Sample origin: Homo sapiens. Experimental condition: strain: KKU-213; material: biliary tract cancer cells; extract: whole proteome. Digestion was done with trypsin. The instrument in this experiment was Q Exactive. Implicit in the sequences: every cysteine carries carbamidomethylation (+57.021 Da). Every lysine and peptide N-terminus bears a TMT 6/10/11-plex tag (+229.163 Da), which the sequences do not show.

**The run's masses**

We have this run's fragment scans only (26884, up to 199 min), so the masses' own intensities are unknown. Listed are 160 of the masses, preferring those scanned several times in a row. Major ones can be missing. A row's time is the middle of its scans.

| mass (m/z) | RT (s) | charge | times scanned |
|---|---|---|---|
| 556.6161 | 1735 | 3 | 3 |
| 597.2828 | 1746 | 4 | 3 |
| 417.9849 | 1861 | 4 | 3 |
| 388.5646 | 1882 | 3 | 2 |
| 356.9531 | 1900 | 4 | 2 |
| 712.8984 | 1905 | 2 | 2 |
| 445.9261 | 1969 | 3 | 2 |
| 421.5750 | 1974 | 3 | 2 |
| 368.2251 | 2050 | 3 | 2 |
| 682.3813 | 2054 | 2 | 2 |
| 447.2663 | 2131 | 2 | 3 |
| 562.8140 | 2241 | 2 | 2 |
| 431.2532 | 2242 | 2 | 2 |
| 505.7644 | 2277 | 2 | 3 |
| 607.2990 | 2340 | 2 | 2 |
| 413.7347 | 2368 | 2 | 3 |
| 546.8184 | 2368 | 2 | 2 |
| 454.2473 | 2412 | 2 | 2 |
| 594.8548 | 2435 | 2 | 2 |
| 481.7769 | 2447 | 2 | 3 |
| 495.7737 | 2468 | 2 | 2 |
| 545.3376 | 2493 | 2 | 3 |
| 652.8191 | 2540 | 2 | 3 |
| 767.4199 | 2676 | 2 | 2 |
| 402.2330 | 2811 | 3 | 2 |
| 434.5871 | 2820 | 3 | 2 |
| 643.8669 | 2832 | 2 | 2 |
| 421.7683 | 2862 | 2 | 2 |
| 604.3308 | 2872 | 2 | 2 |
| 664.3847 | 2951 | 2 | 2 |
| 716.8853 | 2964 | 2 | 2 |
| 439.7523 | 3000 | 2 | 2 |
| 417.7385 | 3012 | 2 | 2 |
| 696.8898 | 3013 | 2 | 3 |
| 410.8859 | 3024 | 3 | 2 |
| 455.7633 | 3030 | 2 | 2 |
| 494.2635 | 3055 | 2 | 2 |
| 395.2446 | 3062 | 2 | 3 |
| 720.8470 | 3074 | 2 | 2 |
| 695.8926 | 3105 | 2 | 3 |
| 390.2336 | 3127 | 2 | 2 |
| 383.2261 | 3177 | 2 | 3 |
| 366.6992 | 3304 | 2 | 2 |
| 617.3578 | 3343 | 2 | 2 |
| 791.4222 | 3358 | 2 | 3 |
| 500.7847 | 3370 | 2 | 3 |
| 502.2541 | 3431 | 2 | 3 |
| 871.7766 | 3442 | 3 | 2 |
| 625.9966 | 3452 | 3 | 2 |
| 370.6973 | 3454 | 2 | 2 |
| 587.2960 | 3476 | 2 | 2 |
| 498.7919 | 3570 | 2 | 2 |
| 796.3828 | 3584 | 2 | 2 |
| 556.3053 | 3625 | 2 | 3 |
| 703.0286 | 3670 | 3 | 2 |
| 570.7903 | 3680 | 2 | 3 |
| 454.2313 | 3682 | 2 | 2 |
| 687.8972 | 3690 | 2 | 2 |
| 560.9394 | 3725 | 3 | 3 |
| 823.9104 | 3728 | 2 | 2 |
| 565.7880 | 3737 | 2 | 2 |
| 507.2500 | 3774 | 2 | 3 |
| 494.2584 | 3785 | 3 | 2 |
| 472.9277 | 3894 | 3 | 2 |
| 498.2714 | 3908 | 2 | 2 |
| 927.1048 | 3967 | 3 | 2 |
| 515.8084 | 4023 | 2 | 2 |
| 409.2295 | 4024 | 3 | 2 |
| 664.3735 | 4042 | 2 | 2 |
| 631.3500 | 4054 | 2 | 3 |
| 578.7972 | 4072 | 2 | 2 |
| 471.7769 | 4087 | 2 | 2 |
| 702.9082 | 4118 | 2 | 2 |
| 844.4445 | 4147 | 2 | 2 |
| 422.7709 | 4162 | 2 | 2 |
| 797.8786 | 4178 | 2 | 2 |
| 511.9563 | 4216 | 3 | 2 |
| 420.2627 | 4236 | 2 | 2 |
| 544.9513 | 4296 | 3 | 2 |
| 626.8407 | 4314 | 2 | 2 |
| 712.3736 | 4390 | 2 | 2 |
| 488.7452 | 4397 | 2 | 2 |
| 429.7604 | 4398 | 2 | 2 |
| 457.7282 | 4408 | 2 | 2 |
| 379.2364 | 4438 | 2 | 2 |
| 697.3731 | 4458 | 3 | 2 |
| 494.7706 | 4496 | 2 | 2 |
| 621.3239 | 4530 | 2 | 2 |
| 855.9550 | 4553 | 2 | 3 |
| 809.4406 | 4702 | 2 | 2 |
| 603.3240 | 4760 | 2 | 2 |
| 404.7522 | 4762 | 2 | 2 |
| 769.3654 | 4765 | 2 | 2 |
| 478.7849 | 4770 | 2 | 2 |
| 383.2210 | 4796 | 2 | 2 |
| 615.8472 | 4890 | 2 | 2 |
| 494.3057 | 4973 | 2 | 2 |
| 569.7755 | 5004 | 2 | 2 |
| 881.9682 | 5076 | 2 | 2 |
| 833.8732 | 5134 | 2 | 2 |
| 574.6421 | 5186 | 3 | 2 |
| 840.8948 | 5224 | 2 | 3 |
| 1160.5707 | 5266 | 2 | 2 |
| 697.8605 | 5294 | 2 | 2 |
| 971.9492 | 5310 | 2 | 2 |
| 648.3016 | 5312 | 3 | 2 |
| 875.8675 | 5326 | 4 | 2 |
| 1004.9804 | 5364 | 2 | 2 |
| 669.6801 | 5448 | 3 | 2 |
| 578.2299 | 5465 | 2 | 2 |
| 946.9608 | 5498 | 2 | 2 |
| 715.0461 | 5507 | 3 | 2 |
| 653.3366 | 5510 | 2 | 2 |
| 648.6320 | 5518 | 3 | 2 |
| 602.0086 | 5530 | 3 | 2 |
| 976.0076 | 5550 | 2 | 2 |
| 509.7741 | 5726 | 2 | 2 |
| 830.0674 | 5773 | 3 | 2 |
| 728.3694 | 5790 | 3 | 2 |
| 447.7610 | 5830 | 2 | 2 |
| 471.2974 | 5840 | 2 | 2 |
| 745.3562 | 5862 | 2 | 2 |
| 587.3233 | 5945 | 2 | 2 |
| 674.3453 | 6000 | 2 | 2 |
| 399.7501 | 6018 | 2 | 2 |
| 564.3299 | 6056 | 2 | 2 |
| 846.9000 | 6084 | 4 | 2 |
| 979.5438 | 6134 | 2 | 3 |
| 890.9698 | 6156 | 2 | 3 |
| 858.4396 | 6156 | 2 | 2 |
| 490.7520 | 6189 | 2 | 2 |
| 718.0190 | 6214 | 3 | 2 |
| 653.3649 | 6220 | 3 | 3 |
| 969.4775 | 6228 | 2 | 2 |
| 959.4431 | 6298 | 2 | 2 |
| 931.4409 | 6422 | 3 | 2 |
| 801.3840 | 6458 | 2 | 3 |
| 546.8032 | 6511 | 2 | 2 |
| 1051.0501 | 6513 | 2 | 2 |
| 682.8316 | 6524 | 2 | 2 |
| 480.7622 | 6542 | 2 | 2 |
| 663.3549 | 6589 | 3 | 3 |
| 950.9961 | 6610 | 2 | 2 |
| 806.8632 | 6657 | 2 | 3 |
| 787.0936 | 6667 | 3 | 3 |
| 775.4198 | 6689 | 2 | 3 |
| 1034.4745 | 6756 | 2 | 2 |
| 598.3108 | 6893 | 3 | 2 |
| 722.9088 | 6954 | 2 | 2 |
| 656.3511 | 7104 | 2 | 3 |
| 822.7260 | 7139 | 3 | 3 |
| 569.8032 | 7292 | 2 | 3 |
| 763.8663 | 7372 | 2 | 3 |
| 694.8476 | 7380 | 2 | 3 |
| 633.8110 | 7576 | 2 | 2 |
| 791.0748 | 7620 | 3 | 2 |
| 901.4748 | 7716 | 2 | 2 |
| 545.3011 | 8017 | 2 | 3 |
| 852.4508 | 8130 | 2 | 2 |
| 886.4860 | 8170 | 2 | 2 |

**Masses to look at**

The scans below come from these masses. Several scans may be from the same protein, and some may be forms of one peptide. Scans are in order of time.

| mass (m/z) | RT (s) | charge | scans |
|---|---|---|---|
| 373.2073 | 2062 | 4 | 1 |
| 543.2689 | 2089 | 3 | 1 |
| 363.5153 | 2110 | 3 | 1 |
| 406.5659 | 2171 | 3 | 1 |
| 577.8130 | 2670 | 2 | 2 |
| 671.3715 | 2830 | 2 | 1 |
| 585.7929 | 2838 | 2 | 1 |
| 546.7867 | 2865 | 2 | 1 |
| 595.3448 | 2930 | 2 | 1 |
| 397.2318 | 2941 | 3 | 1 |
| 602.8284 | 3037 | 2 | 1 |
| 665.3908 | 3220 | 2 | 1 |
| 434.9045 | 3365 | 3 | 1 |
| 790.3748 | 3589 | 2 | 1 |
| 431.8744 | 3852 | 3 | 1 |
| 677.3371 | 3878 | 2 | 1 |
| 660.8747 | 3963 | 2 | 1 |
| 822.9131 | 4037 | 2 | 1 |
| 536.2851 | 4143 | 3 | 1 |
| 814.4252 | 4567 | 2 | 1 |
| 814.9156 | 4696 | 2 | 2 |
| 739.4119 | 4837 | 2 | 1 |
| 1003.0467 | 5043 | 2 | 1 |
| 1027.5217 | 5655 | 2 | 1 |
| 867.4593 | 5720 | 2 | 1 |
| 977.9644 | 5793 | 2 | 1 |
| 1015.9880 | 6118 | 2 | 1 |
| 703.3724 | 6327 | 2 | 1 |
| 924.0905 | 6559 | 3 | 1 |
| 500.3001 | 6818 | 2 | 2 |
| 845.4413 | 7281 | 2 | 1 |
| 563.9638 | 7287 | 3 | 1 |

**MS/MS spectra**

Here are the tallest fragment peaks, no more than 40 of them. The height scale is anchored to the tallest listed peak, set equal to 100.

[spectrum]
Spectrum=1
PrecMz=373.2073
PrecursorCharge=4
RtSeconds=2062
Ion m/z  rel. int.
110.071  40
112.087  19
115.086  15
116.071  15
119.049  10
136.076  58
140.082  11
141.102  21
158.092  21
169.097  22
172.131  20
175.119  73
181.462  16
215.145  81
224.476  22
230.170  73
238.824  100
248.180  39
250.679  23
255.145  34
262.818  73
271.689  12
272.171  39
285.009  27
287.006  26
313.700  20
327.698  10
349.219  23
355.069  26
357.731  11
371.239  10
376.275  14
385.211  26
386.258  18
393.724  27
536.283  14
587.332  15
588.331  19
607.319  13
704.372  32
Annotation:
Imm-R-NH3: 112.09
Imm-Y: 136.08
internal-PA-CO: 141.10
y(1)-NH3: 158.09
internal-PA: 169.10
y(1): 175.12
b(2)+++: 181.46
b(3)+++: 224.48
intact tag: 230.17
y(2)-NH3: 255.15
b(4)+++: 262.82
b(2)++: 271.69
y(2): 272.17
b(3)-NH3++: 327.70
b(4)-NH3++: 385.21
b(4)++: 393.72
y(4): 536.28
y(5): 607.32
y(6): 704.37
Sequence: RREDPAYTPR (confidence 99%)
From: R3H domain-containing protein 4 (R3HDM4, Q96D70)

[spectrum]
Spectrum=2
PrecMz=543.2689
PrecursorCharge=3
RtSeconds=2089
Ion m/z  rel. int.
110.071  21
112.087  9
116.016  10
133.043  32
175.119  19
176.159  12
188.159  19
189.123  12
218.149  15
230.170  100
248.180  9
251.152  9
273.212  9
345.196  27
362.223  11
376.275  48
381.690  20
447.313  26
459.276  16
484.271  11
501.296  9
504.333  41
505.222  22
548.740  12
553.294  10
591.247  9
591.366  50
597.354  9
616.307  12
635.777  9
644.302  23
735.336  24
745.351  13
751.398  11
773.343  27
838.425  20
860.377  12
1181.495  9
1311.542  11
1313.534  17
Annotation:
Imm-R-NH3: 112.09
Imm-C(cam): 133.04
intact tag: 230.17
b(2)++: 251.15
b(1): 345.20
y(1): 376.28
y(2): 447.31
b(2)-NH3: 484.27
b(2): 501.30
y(3): 504.33
b(8)++: 591.25
y(4): 591.37
b(3)-NH3: 644.30
y(5): 751.40
b(4)-NH3: 773.34
y(6): 838.43
b(5)-NH3: 860.38
b(8): 1181.50
Sequence: DRCESCSGAK (confidence 99%)
From: DnaJ homolog subfamily A member 4 (DNAJA4, Q8WW22)

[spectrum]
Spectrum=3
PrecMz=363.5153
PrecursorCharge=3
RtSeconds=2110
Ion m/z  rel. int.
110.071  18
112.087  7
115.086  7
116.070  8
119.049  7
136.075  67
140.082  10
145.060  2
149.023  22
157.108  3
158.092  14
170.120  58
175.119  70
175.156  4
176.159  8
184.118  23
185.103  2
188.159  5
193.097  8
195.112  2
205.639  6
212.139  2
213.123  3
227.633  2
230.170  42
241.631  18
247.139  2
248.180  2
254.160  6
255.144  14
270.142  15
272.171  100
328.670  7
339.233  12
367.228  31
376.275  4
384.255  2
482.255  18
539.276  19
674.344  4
Annotation:
Imm-H: 110.07
Imm-R-NH3: 112.09
Imm-Y: 136.08
y(1)-H2O: 157.11
y(1)-NH3: 158.09
y(1): 175.12
b(1)++: 184.12
intact tag: 230.17
b(2)++: 241.63
y(2)-H2O: 254.16
y(2)-NH3: 255.14
b(3)++: 270.14
y(2): 272.17
a(1): 339.23
b(1): 367.23
b(2): 482.26
b(3): 539.28
Sequence: HN[Deamidated]GYDPR (confidence 90%)
From: Creatine kinase U-type, mitochondrial (CKMT1A, P12532) (or a close relative)

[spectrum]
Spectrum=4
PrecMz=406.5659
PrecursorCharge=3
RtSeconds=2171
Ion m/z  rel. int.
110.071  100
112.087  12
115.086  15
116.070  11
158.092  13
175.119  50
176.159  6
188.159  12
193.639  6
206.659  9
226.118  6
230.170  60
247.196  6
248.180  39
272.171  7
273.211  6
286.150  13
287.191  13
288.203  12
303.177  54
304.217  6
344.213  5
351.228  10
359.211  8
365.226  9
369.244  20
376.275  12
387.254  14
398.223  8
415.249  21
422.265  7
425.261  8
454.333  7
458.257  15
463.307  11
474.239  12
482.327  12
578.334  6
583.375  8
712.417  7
Annotation:
Imm-R-NH3: 112.09
y(1)-NH3: 158.09
y(1): 175.12
b(1)++: 193.64
intact tag: 230.17
y(2)-NH3: 286.15
y(2): 303.18
b(4)++: 365.23
b(6)++: 458.26
b(2)-NH3: 482.33
b(3)-NH3: 583.38
b(4)-NH3: 712.42
Sequence: RLTEAN[Deamidated]QR (confidence 99%)
From: Gem-associated protein 5 (GEMIN5, Q8TEQ6)

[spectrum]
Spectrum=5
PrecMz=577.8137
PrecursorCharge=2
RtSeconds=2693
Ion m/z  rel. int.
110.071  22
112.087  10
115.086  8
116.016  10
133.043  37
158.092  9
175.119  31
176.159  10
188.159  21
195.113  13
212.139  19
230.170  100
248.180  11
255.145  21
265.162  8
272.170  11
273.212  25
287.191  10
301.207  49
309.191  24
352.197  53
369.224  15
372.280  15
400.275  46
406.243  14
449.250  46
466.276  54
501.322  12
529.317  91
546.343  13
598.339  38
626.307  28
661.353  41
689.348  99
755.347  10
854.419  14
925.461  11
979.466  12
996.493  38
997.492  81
Annotation:
Imm-R-NH3: 112.09
Imm-C(cam): 133.04
y(1)-NH3: 158.09
y(1): 175.12
internal-PP: 195.11
intact tag: 230.17
y(2)-NH3: 255.15
y(2): 272.17
a(1): 273.21
b(1): 301.21
y(3)-NH3: 352.20
y(3): 369.22
a(2): 372.28
b(2): 400.28
y(4)-NH3: 449.25
y(4): 466.28
a(3): 501.32
b(3): 529.32
y(5): 626.31
a(4): 661.35
b(4): 689.35
y(6): 755.35
y(7): 854.42
Sequence: AVECPPPR (confidence 99%)
From: Lysine--tRNA ligase (KARS1, Q15046)

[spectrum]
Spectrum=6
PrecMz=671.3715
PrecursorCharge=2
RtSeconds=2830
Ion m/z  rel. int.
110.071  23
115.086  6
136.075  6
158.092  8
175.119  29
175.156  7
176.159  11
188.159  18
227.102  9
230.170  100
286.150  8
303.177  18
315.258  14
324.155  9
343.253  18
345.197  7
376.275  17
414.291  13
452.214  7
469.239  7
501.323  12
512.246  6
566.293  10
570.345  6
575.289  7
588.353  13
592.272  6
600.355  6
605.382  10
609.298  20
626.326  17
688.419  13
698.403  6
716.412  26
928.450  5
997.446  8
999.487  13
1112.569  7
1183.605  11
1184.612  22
Annotation:
y(1)-NH3: 158.09
y(1): 175.12
internal-PE: 227.10
intact tag: 230.17
y(2)-NH3: 286.15
y(2): 303.18
a(1): 315.26
internal-PPE: 324.16
b(1): 343.25
b(2): 414.29
internal-QPPE: 452.21
b(3): 501.32
y(4)-NH3: 512.25
b(4)-H2O: 570.35
b(4): 588.35
y(5)-NH3: 609.30
y(5): 626.33
a(5): 688.42
b(5)-H2O: 698.40
b(5): 716.41
y(8): 928.45
y(9): 999.49
Sequence: LASSQPPEQR (confidence 99%)
From: Cadherin EGF LAG seven-pass G-type receptor 1 (CELSR1, Q9NYQ6)

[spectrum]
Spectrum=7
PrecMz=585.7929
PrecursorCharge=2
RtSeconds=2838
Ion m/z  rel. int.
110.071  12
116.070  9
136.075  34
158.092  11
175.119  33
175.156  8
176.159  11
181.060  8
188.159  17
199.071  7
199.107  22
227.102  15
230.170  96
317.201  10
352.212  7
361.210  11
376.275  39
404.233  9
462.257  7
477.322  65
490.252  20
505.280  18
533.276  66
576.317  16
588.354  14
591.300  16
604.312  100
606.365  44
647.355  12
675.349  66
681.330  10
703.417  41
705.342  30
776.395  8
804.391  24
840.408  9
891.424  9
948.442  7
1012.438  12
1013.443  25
Annotation:
Imm-Y: 136.08
y(1)-NH3: 158.09
y(1): 175.12
intact tag: 230.17
b(1): 361.21
a(2): 462.26
b(2): 490.25
b(3): 591.30
y(5): 681.33
b(4): 705.34
Sequence: METNYQR (confidence 98%)
From: Elongator complex protein 1 (ELP1, O95163)

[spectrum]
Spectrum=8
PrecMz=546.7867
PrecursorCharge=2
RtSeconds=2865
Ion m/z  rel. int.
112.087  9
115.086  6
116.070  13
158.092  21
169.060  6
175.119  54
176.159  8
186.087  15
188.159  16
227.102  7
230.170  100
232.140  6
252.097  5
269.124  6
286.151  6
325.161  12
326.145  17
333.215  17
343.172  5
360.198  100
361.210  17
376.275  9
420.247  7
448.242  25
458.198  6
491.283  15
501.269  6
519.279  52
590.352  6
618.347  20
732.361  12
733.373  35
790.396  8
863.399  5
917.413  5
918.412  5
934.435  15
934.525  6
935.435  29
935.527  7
Annotation:
Imm-R-NH3: 112.09
y(1)-NH3: 158.09
y(1): 175.12
internal-GQ: 186.09
intact tag: 230.17
y(2)-NH3: 286.15
a(1): 333.22
y(3)-NH3: 343.17
y(3): 360.20
b(1): 361.21
a(2): 420.25
b(2): 448.24
y(4)-NH3: 458.20
a(3): 491.28
b(3)-H2O: 501.27
b(3): 519.28
a(4): 590.35
b(4): 618.35
y(7): 732.36
b(5): 733.37
b(6): 790.40
Sequence: MSAVDGQR (confidence 99%)
From: DNA mismatch repair protein Msh2 (MSH2, P43246)

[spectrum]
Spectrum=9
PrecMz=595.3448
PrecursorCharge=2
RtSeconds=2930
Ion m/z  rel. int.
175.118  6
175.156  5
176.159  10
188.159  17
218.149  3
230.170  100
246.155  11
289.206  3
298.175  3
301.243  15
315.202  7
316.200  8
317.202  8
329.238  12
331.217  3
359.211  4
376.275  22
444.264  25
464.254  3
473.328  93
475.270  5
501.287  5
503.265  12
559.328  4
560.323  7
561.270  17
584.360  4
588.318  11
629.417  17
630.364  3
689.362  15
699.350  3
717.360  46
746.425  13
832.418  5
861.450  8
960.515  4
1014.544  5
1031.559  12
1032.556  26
Annotation:
intact tag: 230.17
a(1): 301.24
b(1): 329.24
y(1): 376.28
b(2): 444.26
y(2): 473.33
b(3): 501.29
a(4): 560.32
y(3)-H2O: 584.36
b(4): 588.32
a(5): 689.36
b(5)-H2O: 699.35
b(5): 717.36
y(5): 746.43
y(6): 861.45
Sequence: VDGSEPK (confidence 99%)
From: Lysine--tRNA ligase (KARS1, Q15046)

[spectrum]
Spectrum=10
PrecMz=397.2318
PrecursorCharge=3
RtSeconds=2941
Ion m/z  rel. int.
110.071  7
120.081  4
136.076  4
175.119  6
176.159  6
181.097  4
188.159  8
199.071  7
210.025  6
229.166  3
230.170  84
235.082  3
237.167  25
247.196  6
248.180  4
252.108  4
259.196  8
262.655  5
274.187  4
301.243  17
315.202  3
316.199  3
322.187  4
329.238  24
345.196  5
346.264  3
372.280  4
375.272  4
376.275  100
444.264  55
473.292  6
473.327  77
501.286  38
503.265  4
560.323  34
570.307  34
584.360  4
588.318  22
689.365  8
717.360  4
The same neutral mass as scan 9, in a different charge state and at about the same time. Shared peaks include that scan's b(1), b(2), b(3), b(4), b(5), y(1) and y(2).
Annotation:
intact tag: 230.17
y(2)++: 237.17
a(1): 301.24
b(1): 329.24
y(1): 376.28
b(2): 444.26
a(3): 473.29
y(2): 473.33
b(3): 501.29
a(4): 560.32
b(4)-H2O: 570.31
y(3)-H2O: 584.36
b(4): 588.32
a(5): 689.37
b(5): 717.36
Sequence: VDGSEPK (confidence 99%)
From: Lysine--tRNA ligase (KARS1, Q15046)

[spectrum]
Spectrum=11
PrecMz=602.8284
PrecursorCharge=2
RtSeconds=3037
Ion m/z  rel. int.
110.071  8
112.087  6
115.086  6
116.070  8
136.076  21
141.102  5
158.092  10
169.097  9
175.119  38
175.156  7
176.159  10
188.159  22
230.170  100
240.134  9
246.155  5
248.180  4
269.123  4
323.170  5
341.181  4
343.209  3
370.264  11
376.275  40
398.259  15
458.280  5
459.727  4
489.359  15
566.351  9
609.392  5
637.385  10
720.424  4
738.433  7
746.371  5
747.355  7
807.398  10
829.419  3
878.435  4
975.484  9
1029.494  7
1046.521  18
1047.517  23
Annotation:
Imm-R-NH3: 112.09
Imm-Y: 136.08
y(1)-NH3: 158.09
y(1): 175.12
intact tag: 230.17
internal-APA: 240.13
internal-PAAT: 341.18
a(2): 370.26
b(2): 398.26
b(4): 566.35
a(5): 609.39
b(5): 637.39
b(6)-H2O: 720.42
b(6): 738.43
y(7): 807.40
y(8): 878.44
Sequence: PAPAATYER (confidence 99%)
From: Ribonuclease P protein subunit p14 (RPP14, O95059)

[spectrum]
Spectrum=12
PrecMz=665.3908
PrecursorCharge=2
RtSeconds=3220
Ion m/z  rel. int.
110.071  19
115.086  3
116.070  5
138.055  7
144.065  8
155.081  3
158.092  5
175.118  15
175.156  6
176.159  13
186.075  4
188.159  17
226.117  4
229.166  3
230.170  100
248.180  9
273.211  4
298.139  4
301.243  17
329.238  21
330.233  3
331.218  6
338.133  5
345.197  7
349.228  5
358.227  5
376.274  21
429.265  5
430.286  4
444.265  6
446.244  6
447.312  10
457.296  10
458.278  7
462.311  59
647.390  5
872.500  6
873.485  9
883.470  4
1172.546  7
Annotation:
intact tag: 230.17
internal-PEA: 298.14
a(1): 301.24
b(1): 329.24
y(1): 376.27
y(2)-NH3: 430.29
y(2): 447.31
b(2): 457.30
y(4): 647.39
y(6): 873.49
b(6): 883.47
Sequence: VQPEAQ[Deamidated]AK (confidence 95%)
From: Proteasome activator complex subunit 1 (PSME1, Q06323)

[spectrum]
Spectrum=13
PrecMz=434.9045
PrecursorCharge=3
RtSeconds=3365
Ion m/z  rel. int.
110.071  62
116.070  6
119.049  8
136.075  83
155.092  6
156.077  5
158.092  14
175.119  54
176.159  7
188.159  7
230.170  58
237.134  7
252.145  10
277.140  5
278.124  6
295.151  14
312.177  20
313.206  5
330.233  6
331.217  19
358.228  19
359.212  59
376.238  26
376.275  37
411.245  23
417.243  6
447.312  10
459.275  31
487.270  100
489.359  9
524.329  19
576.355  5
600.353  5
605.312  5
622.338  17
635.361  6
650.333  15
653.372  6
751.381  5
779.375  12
Annotation:
Imm-H: 110.07
Imm-Y: 136.08
y(1)-NH3: 158.09
y(1): 175.12
intact tag: 230.17
internal-VH: 237.13
y(2)-NH3: 295.15
y(2): 312.18
a(1): 331.22
b(1): 359.21
y(3): 411.25
a(2): 459.28
b(2): 487.27
y(4): 524.33
a(3): 622.34
y(5)-H2O: 635.36
b(3): 650.33
y(5): 653.37
a(4): 751.38
b(4): 779.38
Sequence: EQYELVHR (confidence 99%)
From: Tyrosine-protein phosphatase non-receptor type 12 (PTPN12, Q05209)

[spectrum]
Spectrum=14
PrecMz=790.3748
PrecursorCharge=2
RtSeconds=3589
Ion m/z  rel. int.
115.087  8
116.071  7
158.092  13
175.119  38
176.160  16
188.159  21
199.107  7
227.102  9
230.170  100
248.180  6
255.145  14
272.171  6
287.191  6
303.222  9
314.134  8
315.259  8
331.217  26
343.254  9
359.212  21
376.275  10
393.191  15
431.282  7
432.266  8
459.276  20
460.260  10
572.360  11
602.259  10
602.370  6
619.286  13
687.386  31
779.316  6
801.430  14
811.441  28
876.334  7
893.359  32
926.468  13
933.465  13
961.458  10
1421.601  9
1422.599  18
Annotation:
y(1)-NH3: 158.09
y(1): 175.12
internal-PE-CO: 199.11
internal-PE: 227.10
intact tag: 230.17
a(1): 303.22
internal-PES: 314.13
b(1): 331.22
y(3): 393.19
a(2): 431.28
b(2): 459.28
b(3): 572.36
y(5)-NH3: 602.26
y(5): 619.29
b(4): 687.39
y(6): 779.32
b(5): 801.43
y(7)-NH3: 876.33
y(7): 893.36
a(6): 933.47
b(6): 961.46
Sequence: TQLDNCPESMR (confidence 99%)
From: Pleckstrin homology-like domain family B member 2 (PHLDB2, Q86SQ0)

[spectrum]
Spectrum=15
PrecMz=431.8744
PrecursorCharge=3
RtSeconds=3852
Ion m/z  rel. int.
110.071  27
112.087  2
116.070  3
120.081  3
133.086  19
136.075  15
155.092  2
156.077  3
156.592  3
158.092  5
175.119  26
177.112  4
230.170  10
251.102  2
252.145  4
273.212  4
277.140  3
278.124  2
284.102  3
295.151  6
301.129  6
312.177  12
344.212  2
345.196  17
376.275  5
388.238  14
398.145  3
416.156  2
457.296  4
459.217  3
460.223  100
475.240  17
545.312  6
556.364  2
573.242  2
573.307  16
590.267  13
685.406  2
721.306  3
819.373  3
Annotation:
Imm-H: 110.07
Imm-R-NH3: 112.09
Imm-Y: 136.08
y(2)++: 156.59
y(1)-NH3: 158.09
y(1): 175.12
intact tag: 230.17
y(2)-NH3: 295.15
internal-YH: 301.13
y(2): 312.18
b(1): 345.20
internal-DYH: 416.16
b(2): 460.22
y(3): 475.24
a(3): 545.31
y(4)-NH3: 573.24
b(3): 573.31
y(4): 590.27
y(5): 721.31
b(5): 819.37
Sequence: DDLMDYHR (confidence 99%)
From: Pleckstrin homology-like domain family B member 2 (PHLDB2, Q86SQ0)

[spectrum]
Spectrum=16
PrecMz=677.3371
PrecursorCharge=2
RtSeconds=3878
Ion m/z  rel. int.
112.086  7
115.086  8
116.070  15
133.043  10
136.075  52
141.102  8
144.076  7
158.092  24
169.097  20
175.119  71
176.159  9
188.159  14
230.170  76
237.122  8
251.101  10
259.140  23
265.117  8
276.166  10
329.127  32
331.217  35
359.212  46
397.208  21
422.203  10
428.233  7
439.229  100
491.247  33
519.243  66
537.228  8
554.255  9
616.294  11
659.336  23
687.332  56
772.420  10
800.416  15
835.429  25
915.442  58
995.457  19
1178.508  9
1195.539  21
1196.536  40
Annotation:
Imm-R-NH3: 112.09
Imm-C(cam): 133.04
Imm-Y: 136.08
internal-PA-CO: 141.10
y(1)-NH3: 158.09
internal-PA: 169.10
y(1): 175.12
intact tag: 230.17
internal-YT-CO: 237.12
y(2)-NH3: 259.14
internal-YT: 265.12
y(2): 276.17
internal-CPA: 329.13
a(1): 331.22
b(1): 359.21
internal-PAID: 397.21
y(3)-NH3: 422.20
y(3): 439.23
a(2): 491.25
b(2): 519.24
y(4)-NH3: 537.23
y(4): 554.26
b(3): 616.29
a(4): 659.34
b(4): 687.33
a(5): 772.42
b(5): 800.42
y(7): 835.43
b(6): 915.44
y(8): 995.46
Sequence: ECPAIDYTR (confidence 99%)
From: MOB-like protein phocein (MOB4, Q9Y3A3)

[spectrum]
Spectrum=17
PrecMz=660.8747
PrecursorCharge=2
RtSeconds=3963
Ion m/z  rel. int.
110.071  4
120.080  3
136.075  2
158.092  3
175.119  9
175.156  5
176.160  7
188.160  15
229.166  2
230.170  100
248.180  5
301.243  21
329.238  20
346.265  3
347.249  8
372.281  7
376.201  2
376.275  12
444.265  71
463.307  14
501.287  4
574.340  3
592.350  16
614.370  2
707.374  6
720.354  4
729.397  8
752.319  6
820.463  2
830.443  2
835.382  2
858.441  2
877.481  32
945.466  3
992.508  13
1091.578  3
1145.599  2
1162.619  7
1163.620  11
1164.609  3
Annotation:
intact tag: 230.17
a(1): 301.24
b(1): 329.24
y(1): 376.28
b(2): 444.27
y(2): 463.31
b(3): 501.29
y(3)-H2O: 574.34
y(3): 592.35
b(4): 614.37
y(4): 707.37
b(5): 729.40
y(5): 820.46
a(6): 830.44
b(6): 858.44
y(6): 877.48
b(7): 945.47
y(7): 992.51
Sequence: VN[Deamidated]GLDESK (confidence 99%)
From: Unconventional myosin-Ib (MYO1B, O43795)

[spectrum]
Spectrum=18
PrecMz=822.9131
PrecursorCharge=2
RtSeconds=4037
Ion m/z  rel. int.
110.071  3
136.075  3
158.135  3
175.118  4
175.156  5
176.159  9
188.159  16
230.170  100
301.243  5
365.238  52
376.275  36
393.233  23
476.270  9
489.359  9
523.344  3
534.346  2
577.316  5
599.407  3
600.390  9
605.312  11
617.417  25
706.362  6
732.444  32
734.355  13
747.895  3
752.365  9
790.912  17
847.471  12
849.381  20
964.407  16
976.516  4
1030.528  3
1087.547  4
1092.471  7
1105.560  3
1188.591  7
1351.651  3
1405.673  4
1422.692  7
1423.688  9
Annotation:
Imm-Y: 136.08
intact tag: 230.17
a(1): 365.24
y(1): 376.28
b(1): 393.23
b(2)-CH4SO: 476.27
y(2): 489.36
y(3)-H2O: 599.41
y(3)-NH3: 600.39
b(3)-CH4SO: 605.31
y(3): 617.42
y(4): 732.44
b(4)-CH4SO: 734.36
precursor-CH4SO++: 790.91
y(5): 847.47
b(5)-CH4SO: 849.38
b(6)-CH4SO: 964.41
y(6): 976.52
y(7)-H2O: 1087.55
b(7)-CH4SO: 1092.47
y(7): 1105.56
y(8)-CH4SO: 1188.59
Sequence: YM[Oxidation]EEN[Deamidated]DQLK (confidence 99%)
From: B-cell receptor-associated protein 31 (BCAP31, P51572)

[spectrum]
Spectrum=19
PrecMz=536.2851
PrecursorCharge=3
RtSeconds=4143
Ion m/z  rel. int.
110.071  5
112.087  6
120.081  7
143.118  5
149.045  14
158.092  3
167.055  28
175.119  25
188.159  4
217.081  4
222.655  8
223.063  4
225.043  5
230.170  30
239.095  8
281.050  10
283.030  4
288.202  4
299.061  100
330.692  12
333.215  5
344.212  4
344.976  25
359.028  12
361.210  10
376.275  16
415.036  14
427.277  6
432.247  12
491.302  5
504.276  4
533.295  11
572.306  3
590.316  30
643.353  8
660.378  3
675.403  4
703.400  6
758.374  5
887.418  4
Annotation:
Imm-R-NH3: 112.09
y(1)-NH3: 158.09
y(1): 175.12
y(3)++: 222.66
intact tag: 230.17
y(5)++: 330.69
a(1): 333.22
b(1): 361.21
y(3)-NH3: 427.28
b(2): 432.25
b(3): 533.30
b(4)-H2O: 572.31
b(4): 590.32
y(5)-NH3: 643.35
y(5): 660.38
a(5): 675.40
b(5): 703.40
y(6)-NH3: 758.37
y(7)-NH3: 887.42
Sequence: MATGIEDSELRR (confidence 99%)
From: Cullin-4A (CUL4A, Q13619)

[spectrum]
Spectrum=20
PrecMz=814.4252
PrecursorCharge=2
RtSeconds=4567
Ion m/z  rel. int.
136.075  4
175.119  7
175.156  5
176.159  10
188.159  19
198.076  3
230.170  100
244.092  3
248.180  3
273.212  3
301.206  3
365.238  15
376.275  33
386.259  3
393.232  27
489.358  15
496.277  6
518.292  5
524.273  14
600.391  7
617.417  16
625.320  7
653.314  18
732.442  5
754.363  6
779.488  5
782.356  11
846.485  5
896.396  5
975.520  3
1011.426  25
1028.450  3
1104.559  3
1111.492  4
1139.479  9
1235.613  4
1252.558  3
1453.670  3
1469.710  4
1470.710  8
Relative to scan 18, this peptide measures about 16.98 Da lighter. Recurring here: that scan's b(1), y(1), y(2), y(3) and y(4).
Annotation:
Imm-Y: 136.08
intact tag: 230.17
internal-EN: 244.09
a(1): 365.24
y(1): 376.28
b(1): 393.23
y(2): 489.36
a(2): 496.28
b(2): 524.27
y(3)-NH3: 600.39
y(3): 617.42
a(3): 625.32
b(3): 653.31
y(4): 732.44
a(4): 754.36
b(4): 782.36
y(5): 846.49
b(5): 896.40
y(6): 975.52
b(6): 1011.43
y(7): 1104.56
a(7): 1111.49
b(7): 1139.48
y(8): 1235.61
b(8): 1252.56
Sequence: YMEENDQLK (confidence 99%)
From: B-cell receptor-associated protein 31 (BCAP31, P51572)

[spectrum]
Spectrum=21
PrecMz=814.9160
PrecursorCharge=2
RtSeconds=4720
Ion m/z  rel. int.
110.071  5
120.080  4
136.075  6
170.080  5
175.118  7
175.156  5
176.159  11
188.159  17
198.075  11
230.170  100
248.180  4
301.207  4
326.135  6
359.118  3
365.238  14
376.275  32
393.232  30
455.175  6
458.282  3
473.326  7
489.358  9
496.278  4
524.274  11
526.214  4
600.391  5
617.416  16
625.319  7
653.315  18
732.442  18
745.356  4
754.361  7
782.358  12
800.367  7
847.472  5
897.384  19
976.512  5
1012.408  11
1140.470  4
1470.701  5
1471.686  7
Relative to scan 20, this peptide measures about 0.98 Da heavier. The peaks in common include that scan's b(1), b(2), b(3), b(4), y(1), y(2), y(3) and y(4). Moved by the same mass: that scan's b(5) to 897.38, b(6) to 1012.41, b(7) to 1140.47, y(5) to 847.47, y(6) to 976.51.
Annotation:
Imm-Y: 136.08
intact tag: 230.17
internal-N[Deamidated]DQ: 359.12
a(1): 365.24
y(1): 376.28
b(1): 393.23
y(2): 489.36
a(2): 496.28
b(2): 524.27
y(3)-NH3: 600.39
y(3): 617.42
a(3): 625.32
b(3): 653.32
y(4): 732.44
a(4): 754.36
b(4): 782.36
y(5): 847.47
b(5): 897.38
y(6): 976.51
b(6): 1012.41
b(7): 1140.47
Sequence: YMEEN[Deamidated]DQLK (confidence 99%)
From: B-cell receptor-associated protein 31 (BCAP31, P51572)

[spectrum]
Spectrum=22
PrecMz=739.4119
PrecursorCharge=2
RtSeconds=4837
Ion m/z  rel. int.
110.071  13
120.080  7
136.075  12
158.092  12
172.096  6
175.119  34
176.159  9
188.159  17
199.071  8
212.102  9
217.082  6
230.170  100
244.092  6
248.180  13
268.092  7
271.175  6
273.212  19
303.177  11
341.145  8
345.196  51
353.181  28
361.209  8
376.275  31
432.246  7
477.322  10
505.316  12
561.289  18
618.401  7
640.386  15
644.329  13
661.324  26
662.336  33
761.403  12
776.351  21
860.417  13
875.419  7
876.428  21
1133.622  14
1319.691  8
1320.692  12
Annotation:
intact tag: 230.17
b(1): 345.20
y(1): 376.28
y(2): 505.32
y(3): 618.40
b(4): 661.32
b(6): 860.42
y(8): 1133.62
Sequence: DGVCAQIEK (confidence 35%); alternatively N[Deamidated]GLSEEIEK (confidence 25%)
The evidence is split between these peptides.

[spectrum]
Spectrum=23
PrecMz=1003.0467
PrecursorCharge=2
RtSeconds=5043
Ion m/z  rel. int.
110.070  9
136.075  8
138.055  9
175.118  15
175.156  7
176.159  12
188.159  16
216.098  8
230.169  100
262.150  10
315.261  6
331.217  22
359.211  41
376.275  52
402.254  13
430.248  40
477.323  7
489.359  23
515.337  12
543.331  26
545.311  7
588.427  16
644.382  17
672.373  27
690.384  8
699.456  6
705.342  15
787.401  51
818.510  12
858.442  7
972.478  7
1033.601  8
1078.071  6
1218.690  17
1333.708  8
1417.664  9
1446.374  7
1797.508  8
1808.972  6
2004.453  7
Annotation:
internal-NT: 216.10
intact tag: 230.17
a(1): 331.22
b(1): 359.21
y(1): 376.28
a(2): 402.25
b(2): 430.25
y(2): 489.36
a(3): 515.34
b(3): 543.33
y(3): 588.43
a(4): 644.38
b(4): 672.37
y(4)-H2O: 699.46
b(5): 787.40
y(5): 818.51
b(6): 858.44
b(7): 972.48
y(7): 1033.60
y(9): 1218.69
y(10): 1333.71
b(11): 1417.66
Sequence: EALEN[Deamidated]ANTNTEVLK (confidence 99%)
From: Charged multivesicular body protein 4b (CHMP4B, Q9H444)

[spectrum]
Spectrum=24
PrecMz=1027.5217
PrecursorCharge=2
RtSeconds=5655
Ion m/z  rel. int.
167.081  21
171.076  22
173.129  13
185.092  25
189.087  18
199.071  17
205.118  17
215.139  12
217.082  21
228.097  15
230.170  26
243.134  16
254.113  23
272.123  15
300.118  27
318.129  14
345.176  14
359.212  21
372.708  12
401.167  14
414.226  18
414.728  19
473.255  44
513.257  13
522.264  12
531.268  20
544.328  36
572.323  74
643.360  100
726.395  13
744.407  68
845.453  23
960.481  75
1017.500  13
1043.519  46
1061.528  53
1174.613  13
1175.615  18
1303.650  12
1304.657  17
Annotation:
internal-ST-H2O: 171.08
internal-ST: 189.09
internal-TD-H2O: 199.07
y(2): 205.12
internal-TL: 215.14
internal-TD: 217.08
intact tag: 230.17
internal-LE: 243.13
internal-TTD-H2O: 300.12
internal-TTD: 318.13
y(4)-H2O: 345.18
b(1): 359.21
b(2): 473.26
a(3): 544.33
b(3): 572.32
b(4): 643.36
b(5)-H2O: 726.40
b(5): 744.41
b(6): 845.45
b(7): 960.48
b(8)-H2O: 1043.52
b(8): 1061.53
b(9): 1174.61
b(9) isotope: 1175.62
b(10): 1303.65
b(10) isotope: 1304.66
Sequence: ENVATTDTLESTTVGTSV (confidence 99%)
From: Lysine--tRNA ligase (KARS1, Q15046)

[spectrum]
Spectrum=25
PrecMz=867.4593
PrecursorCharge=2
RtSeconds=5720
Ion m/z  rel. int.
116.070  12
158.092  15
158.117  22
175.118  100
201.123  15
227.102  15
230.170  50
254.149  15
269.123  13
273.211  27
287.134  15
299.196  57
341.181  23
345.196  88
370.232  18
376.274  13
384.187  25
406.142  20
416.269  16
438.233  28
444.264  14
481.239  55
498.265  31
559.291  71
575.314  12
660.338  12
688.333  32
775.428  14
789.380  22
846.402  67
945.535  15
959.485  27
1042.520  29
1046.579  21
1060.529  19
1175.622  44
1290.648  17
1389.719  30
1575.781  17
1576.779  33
Annotation:
y(1)-NH3: 158.09
y(1): 175.12
internal-TV: 201.12
intact tag: 230.17
y(2)-NH3: 287.13
b(1): 345.20
a(2): 416.27
b(2): 444.26
b(3): 559.29
y(5): 575.31
a(4): 660.34
b(4): 688.33
y(7): 775.43
b(5): 789.38
b(6): 846.40
y(9): 945.54
b(7): 959.49
b(8)-H2O: 1042.52
y(10): 1046.58
b(8): 1060.53
y(11): 1175.62
y(12): 1290.65
y(13): 1389.72
Sequence: DVDETGITVASLER (confidence 99%)
From: Zinc finger CCCH domain-containing protein 15 (ZC3H15, Q8WU90)

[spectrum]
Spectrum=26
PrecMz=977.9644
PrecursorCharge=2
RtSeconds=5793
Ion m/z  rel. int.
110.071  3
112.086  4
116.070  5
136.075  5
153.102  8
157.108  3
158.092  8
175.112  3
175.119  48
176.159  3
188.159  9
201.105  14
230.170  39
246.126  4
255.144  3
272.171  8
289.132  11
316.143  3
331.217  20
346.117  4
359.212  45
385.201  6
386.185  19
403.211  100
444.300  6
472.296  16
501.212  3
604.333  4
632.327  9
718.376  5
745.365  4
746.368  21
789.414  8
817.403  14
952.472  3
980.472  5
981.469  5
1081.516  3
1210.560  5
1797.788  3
Annotation:
Imm-R-NH3: 112.09
Imm-Y: 136.08
y(1)-H2O: 157.11
y(1)-NH3: 158.09
y(1): 175.12
intact tag: 230.17
y(2)-NH3: 289.13
a(1): 331.22
internal-CNA: 346.12
b(1): 359.21
y(3)-H2O: 385.20
y(3)-NH3: 386.19
y(3): 403.21
a(2): 444.30
b(2): 472.30
y(4)-NH3: 501.21
a(3): 604.33
b(3): 632.33
a(4): 718.38
y(6): 745.37
b(4): 746.37
a(5): 789.41
b(5): 817.40
a(6): 952.47
b(6): 980.47
b(6) isotope: 981.47
b(7): 1081.52
b(8): 1210.56
Sequence: EICNAYTELNDPMR (confidence 99%)
From: Lysine--tRNA ligase (KARS1, Q15046)

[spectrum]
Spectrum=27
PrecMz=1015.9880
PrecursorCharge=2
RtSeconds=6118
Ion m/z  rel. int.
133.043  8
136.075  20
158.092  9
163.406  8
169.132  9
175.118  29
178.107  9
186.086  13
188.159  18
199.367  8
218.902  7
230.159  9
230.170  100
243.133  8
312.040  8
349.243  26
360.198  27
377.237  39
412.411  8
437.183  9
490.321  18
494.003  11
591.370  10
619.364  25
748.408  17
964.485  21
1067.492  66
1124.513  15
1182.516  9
Annotation:
Imm-C(cam): 133.04
Imm-Y: 136.08
y(1)-NH3: 158.09
y(1): 175.12
internal-GQ: 186.09
intact tag: 230.17
internal-LE: 243.13
a(1): 349.24
y(3): 360.20
b(1): 377.24
internal-CLY: 437.18
b(2): 490.32
a(3): 591.37
b(3): 619.36
b(4): 748.41
b(6): 964.49
y(9): 1067.49
b(7): 1124.51
y(10): 1182.52
Sequence: FLEETN[Deamidated]CLYAAEGQR (confidence 99%)
From: Cullin-4A (CUL4A, Q13619)

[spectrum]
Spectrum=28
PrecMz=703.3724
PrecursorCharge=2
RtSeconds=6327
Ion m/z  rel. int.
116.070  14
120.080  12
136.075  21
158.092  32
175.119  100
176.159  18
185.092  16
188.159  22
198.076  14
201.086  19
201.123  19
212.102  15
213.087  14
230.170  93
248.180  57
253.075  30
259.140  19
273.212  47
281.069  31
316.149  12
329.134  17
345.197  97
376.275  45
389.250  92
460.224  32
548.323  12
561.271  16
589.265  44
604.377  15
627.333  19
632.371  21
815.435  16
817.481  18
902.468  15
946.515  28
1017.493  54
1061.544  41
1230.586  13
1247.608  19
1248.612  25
Annotation:
y(1)-NH3: 158.09
y(1): 175.12
internal-LS: 201.12
intact tag: 230.17
y(2)-NH3: 259.14
internal-LSD: 316.15
b(1): 345.20
y(3): 389.25
b(2): 460.22
a(3): 561.27
b(3): 589.27
b(5): 815.44
y(7): 817.48
b(6): 902.47
y(8): 946.52
b(7): 1017.49
y(9): 1061.54
Sequence: N[Deamidated]DELLSDLTR (confidence 99%)
From: Pleckstrin homology-like domain family B member 2 (PHLDB2, Q86SQ0)

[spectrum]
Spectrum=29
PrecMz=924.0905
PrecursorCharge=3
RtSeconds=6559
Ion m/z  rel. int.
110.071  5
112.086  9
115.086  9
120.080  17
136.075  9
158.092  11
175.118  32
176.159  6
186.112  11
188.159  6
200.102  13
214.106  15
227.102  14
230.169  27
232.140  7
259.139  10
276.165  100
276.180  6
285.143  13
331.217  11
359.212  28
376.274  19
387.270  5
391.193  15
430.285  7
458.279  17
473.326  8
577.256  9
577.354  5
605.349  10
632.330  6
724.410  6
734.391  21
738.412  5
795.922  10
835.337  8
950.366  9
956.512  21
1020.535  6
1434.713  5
Annotation:
Imm-R-NH3: 112.09
Imm-F: 120.08
y(1)-NH3: 158.09
y(1): 175.12
internal-PE: 227.10
intact tag: 230.17
y(2)-NH3: 259.14
y(2): 276.17
a(1): 331.22
b(1): 359.21
y(3): 391.19
a(2): 430.29
b(2): 458.28
y(5): 577.26
a(3): 577.35
b(3): 605.35
b(8)++: 632.33
b(4): 734.39
b(10)++: 738.41
b(11)++: 795.92
y(7): 835.34
y(8): 950.37
b(6)-NH3: 1020.54
Sequence: EVFEFRPELVN[Deamidated]DDDEEADDTR (confidence 95%)
From: Zinc finger CCCH domain-containing protein 15 (ZC3H15, Q8WU90)

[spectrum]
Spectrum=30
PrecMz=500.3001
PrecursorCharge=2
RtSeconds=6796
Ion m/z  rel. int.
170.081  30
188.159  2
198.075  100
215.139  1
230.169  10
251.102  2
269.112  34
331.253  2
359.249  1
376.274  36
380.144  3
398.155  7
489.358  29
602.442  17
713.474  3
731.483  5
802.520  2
Annotation: nothing assigned
Sequence: unidentified

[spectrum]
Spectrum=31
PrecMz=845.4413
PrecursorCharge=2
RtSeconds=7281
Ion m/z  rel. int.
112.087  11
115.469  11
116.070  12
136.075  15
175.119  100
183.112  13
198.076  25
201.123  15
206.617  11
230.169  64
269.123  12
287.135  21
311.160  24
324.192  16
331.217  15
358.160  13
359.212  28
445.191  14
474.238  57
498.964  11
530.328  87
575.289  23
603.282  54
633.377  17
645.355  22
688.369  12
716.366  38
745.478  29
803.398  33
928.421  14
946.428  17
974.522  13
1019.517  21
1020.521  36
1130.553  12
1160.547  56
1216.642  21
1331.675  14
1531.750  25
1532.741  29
Annotation:
Imm-R-NH3: 112.09
y(1): 175.12
internal-IS-H2O: 183.11
internal-IS: 201.12
intact tag: 230.17
y(2)-NH3: 287.14
a(1): 331.22
internal-DEI: 358.16
b(1): 359.21
internal-DEIS: 445.19
b(2): 474.24
y(4): 530.33
a(3): 575.29
b(3): 603.28
y(5): 645.36
a(4): 688.37
b(4): 716.37
b(5): 803.40
y(8): 974.52
b(8): 1160.55
y(10): 1216.64
y(11): 1331.68
Sequence: EDEISLEDLIER (confidence 99%)
From: Zinc finger CCCH domain-containing protein 15 (ZC3H15, Q8WU90)

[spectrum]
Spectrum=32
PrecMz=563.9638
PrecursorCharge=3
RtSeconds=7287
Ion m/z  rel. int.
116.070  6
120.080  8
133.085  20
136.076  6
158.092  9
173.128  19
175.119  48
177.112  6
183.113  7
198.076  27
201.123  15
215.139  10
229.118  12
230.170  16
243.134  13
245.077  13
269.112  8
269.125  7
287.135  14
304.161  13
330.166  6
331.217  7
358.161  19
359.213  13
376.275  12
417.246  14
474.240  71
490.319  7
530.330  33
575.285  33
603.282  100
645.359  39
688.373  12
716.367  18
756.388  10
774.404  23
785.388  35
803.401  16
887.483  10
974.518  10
Same neutral mass as scan 31, at another charge and at about the same time. The peaks in common include scan 31's b(2), b(3), b(4), b(5), y(1), y(4), y(5) and y(8).
Annotation:
y(1)-NH3: 158.09
internal-IS-CO: 173.13
y(1): 175.12
internal-IS-H2O: 183.11
internal-IS: 201.12
internal-EI-CO: 215.14
internal-DL: 229.12
intact tag: 230.17
internal-EI: 243.13
internal-DE: 245.08
y(2)-NH3: 287.14
y(2): 304.16
internal-EIS: 330.17
a(1): 331.22
internal-DEI: 358.16
b(1): 359.21
y(3): 417.25
b(2): 474.24
y(4): 530.33
a(3): 575.29
b(3): 603.28
y(5): 645.36
a(4): 688.37
b(4): 716.37
y(6)-H2O: 756.39
y(6): 774.40
b(5)-H2O: 785.39
b(5): 803.40
y(7): 887.48
y(8): 974.52
Sequence: EDEISLEDLIER (confidence 99%)
From: Zinc finger CCCH domain-containing protein 15 (ZC3H15, Q8WU90)

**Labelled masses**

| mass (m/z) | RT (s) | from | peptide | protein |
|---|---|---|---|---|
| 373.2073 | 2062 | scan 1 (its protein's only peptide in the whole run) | RREDPAYTPR | R3HDM4 (rests on one peptide) |
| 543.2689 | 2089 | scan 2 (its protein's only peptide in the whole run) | DRCESCSGAK | DNAJA4 (rests on one peptide) |
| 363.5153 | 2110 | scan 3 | HN[Deamidated]GYDPR | CKMT1A (or a close relative) |
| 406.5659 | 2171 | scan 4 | RLTEAN[Deamidated]QR | GEMIN5 |
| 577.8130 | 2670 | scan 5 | AVECPPPR | KARS1 |
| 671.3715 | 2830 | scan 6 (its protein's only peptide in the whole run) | LASSQPPEQR | CELSR1 (rests on one peptide) |
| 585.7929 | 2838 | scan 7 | METNYQR | ELP1 |
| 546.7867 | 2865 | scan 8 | MSAVDGQR | MSH2 |
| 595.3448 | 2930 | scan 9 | VDGSEPK | KARS1 |
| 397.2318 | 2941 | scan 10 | VDGSEPK | KARS1 |
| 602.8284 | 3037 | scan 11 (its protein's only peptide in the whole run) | PAPAATYER | RPP14 (rests on one peptide) |
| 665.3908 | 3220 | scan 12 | VQPEAQ[Deamidated]AK | PSME1 |
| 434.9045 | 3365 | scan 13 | EQYELVHR | PTPN12 |
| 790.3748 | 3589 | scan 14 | TQLDNCPESMR | PHLDB2 |
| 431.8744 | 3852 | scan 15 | DDLMDYHR | PHLDB2 |
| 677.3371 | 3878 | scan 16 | ECPAIDYTR | MOB4 |
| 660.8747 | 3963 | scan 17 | VN[Deamidated]GLDESK | MYO1B |
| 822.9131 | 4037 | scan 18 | YM[Oxidation]EEN[Deamidated]DQLK | BCAP31 |
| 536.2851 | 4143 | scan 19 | MATGIEDSELRR | CUL4A |
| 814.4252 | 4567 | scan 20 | YMEENDQLK | BCAP31 |
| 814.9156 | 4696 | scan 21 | YMEEN[Deamidated]DQLK | BCAP31 |
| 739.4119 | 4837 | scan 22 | DGVCAQIEK (only a guess) | - |
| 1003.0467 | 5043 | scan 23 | EALEN[Deamidated]ANTNTEVLK | CHMP4B |
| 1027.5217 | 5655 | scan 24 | ENVATTDTLESTTVGTSV | KARS1 |
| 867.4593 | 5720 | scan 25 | DVDETGITVASLER | ZC3H15 |
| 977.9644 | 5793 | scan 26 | EICNAYTELNDPMR | KARS1 |
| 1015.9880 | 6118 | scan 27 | FLEETN[Deamidated]CLYAAEGQR | CUL4A |
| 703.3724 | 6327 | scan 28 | N[Deamidated]DELLSDLTR | PHLDB2 |
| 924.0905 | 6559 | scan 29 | EVFEFRPELVN[Deamidated]DDDEEADDTR | ZC3H15 |
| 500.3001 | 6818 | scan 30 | unknown | - |
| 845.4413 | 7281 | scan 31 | EDEISLEDLIER | ZC3H15 |
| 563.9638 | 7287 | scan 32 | EDEISLEDLIER | ZC3H15 |

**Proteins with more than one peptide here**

- Scans 5, 9, 10, 24 and 26: 4 peptides of Lysine--tRNA ligase (KARS1, Q15046). These scans cover residues 11-17, 431-438, 494-507 and 580-597 of its 597 residues.
- Scans 14, 15 and 28: 3 peptides of Pleckstrin homology-like domain family B member 2 (PHLDB2, Q86SQ0). These scans cover residues 423-430, 540-549 and 691-701 of its 1253 residues.
- Scans 19 and 27: 2 peptides of Cullin-4A (CUL4A, Q13619). These scans cover residues 235-249 and 615-626 of its 759 residues.
- Scans 25, 29, 31 and 32: 3 peptides of Zinc finger CCCH domain-containing protein 15 (ZC3H15, Q8WU90). These scans cover residues 227-238, 293-313 and 341-354 of its 426 residues.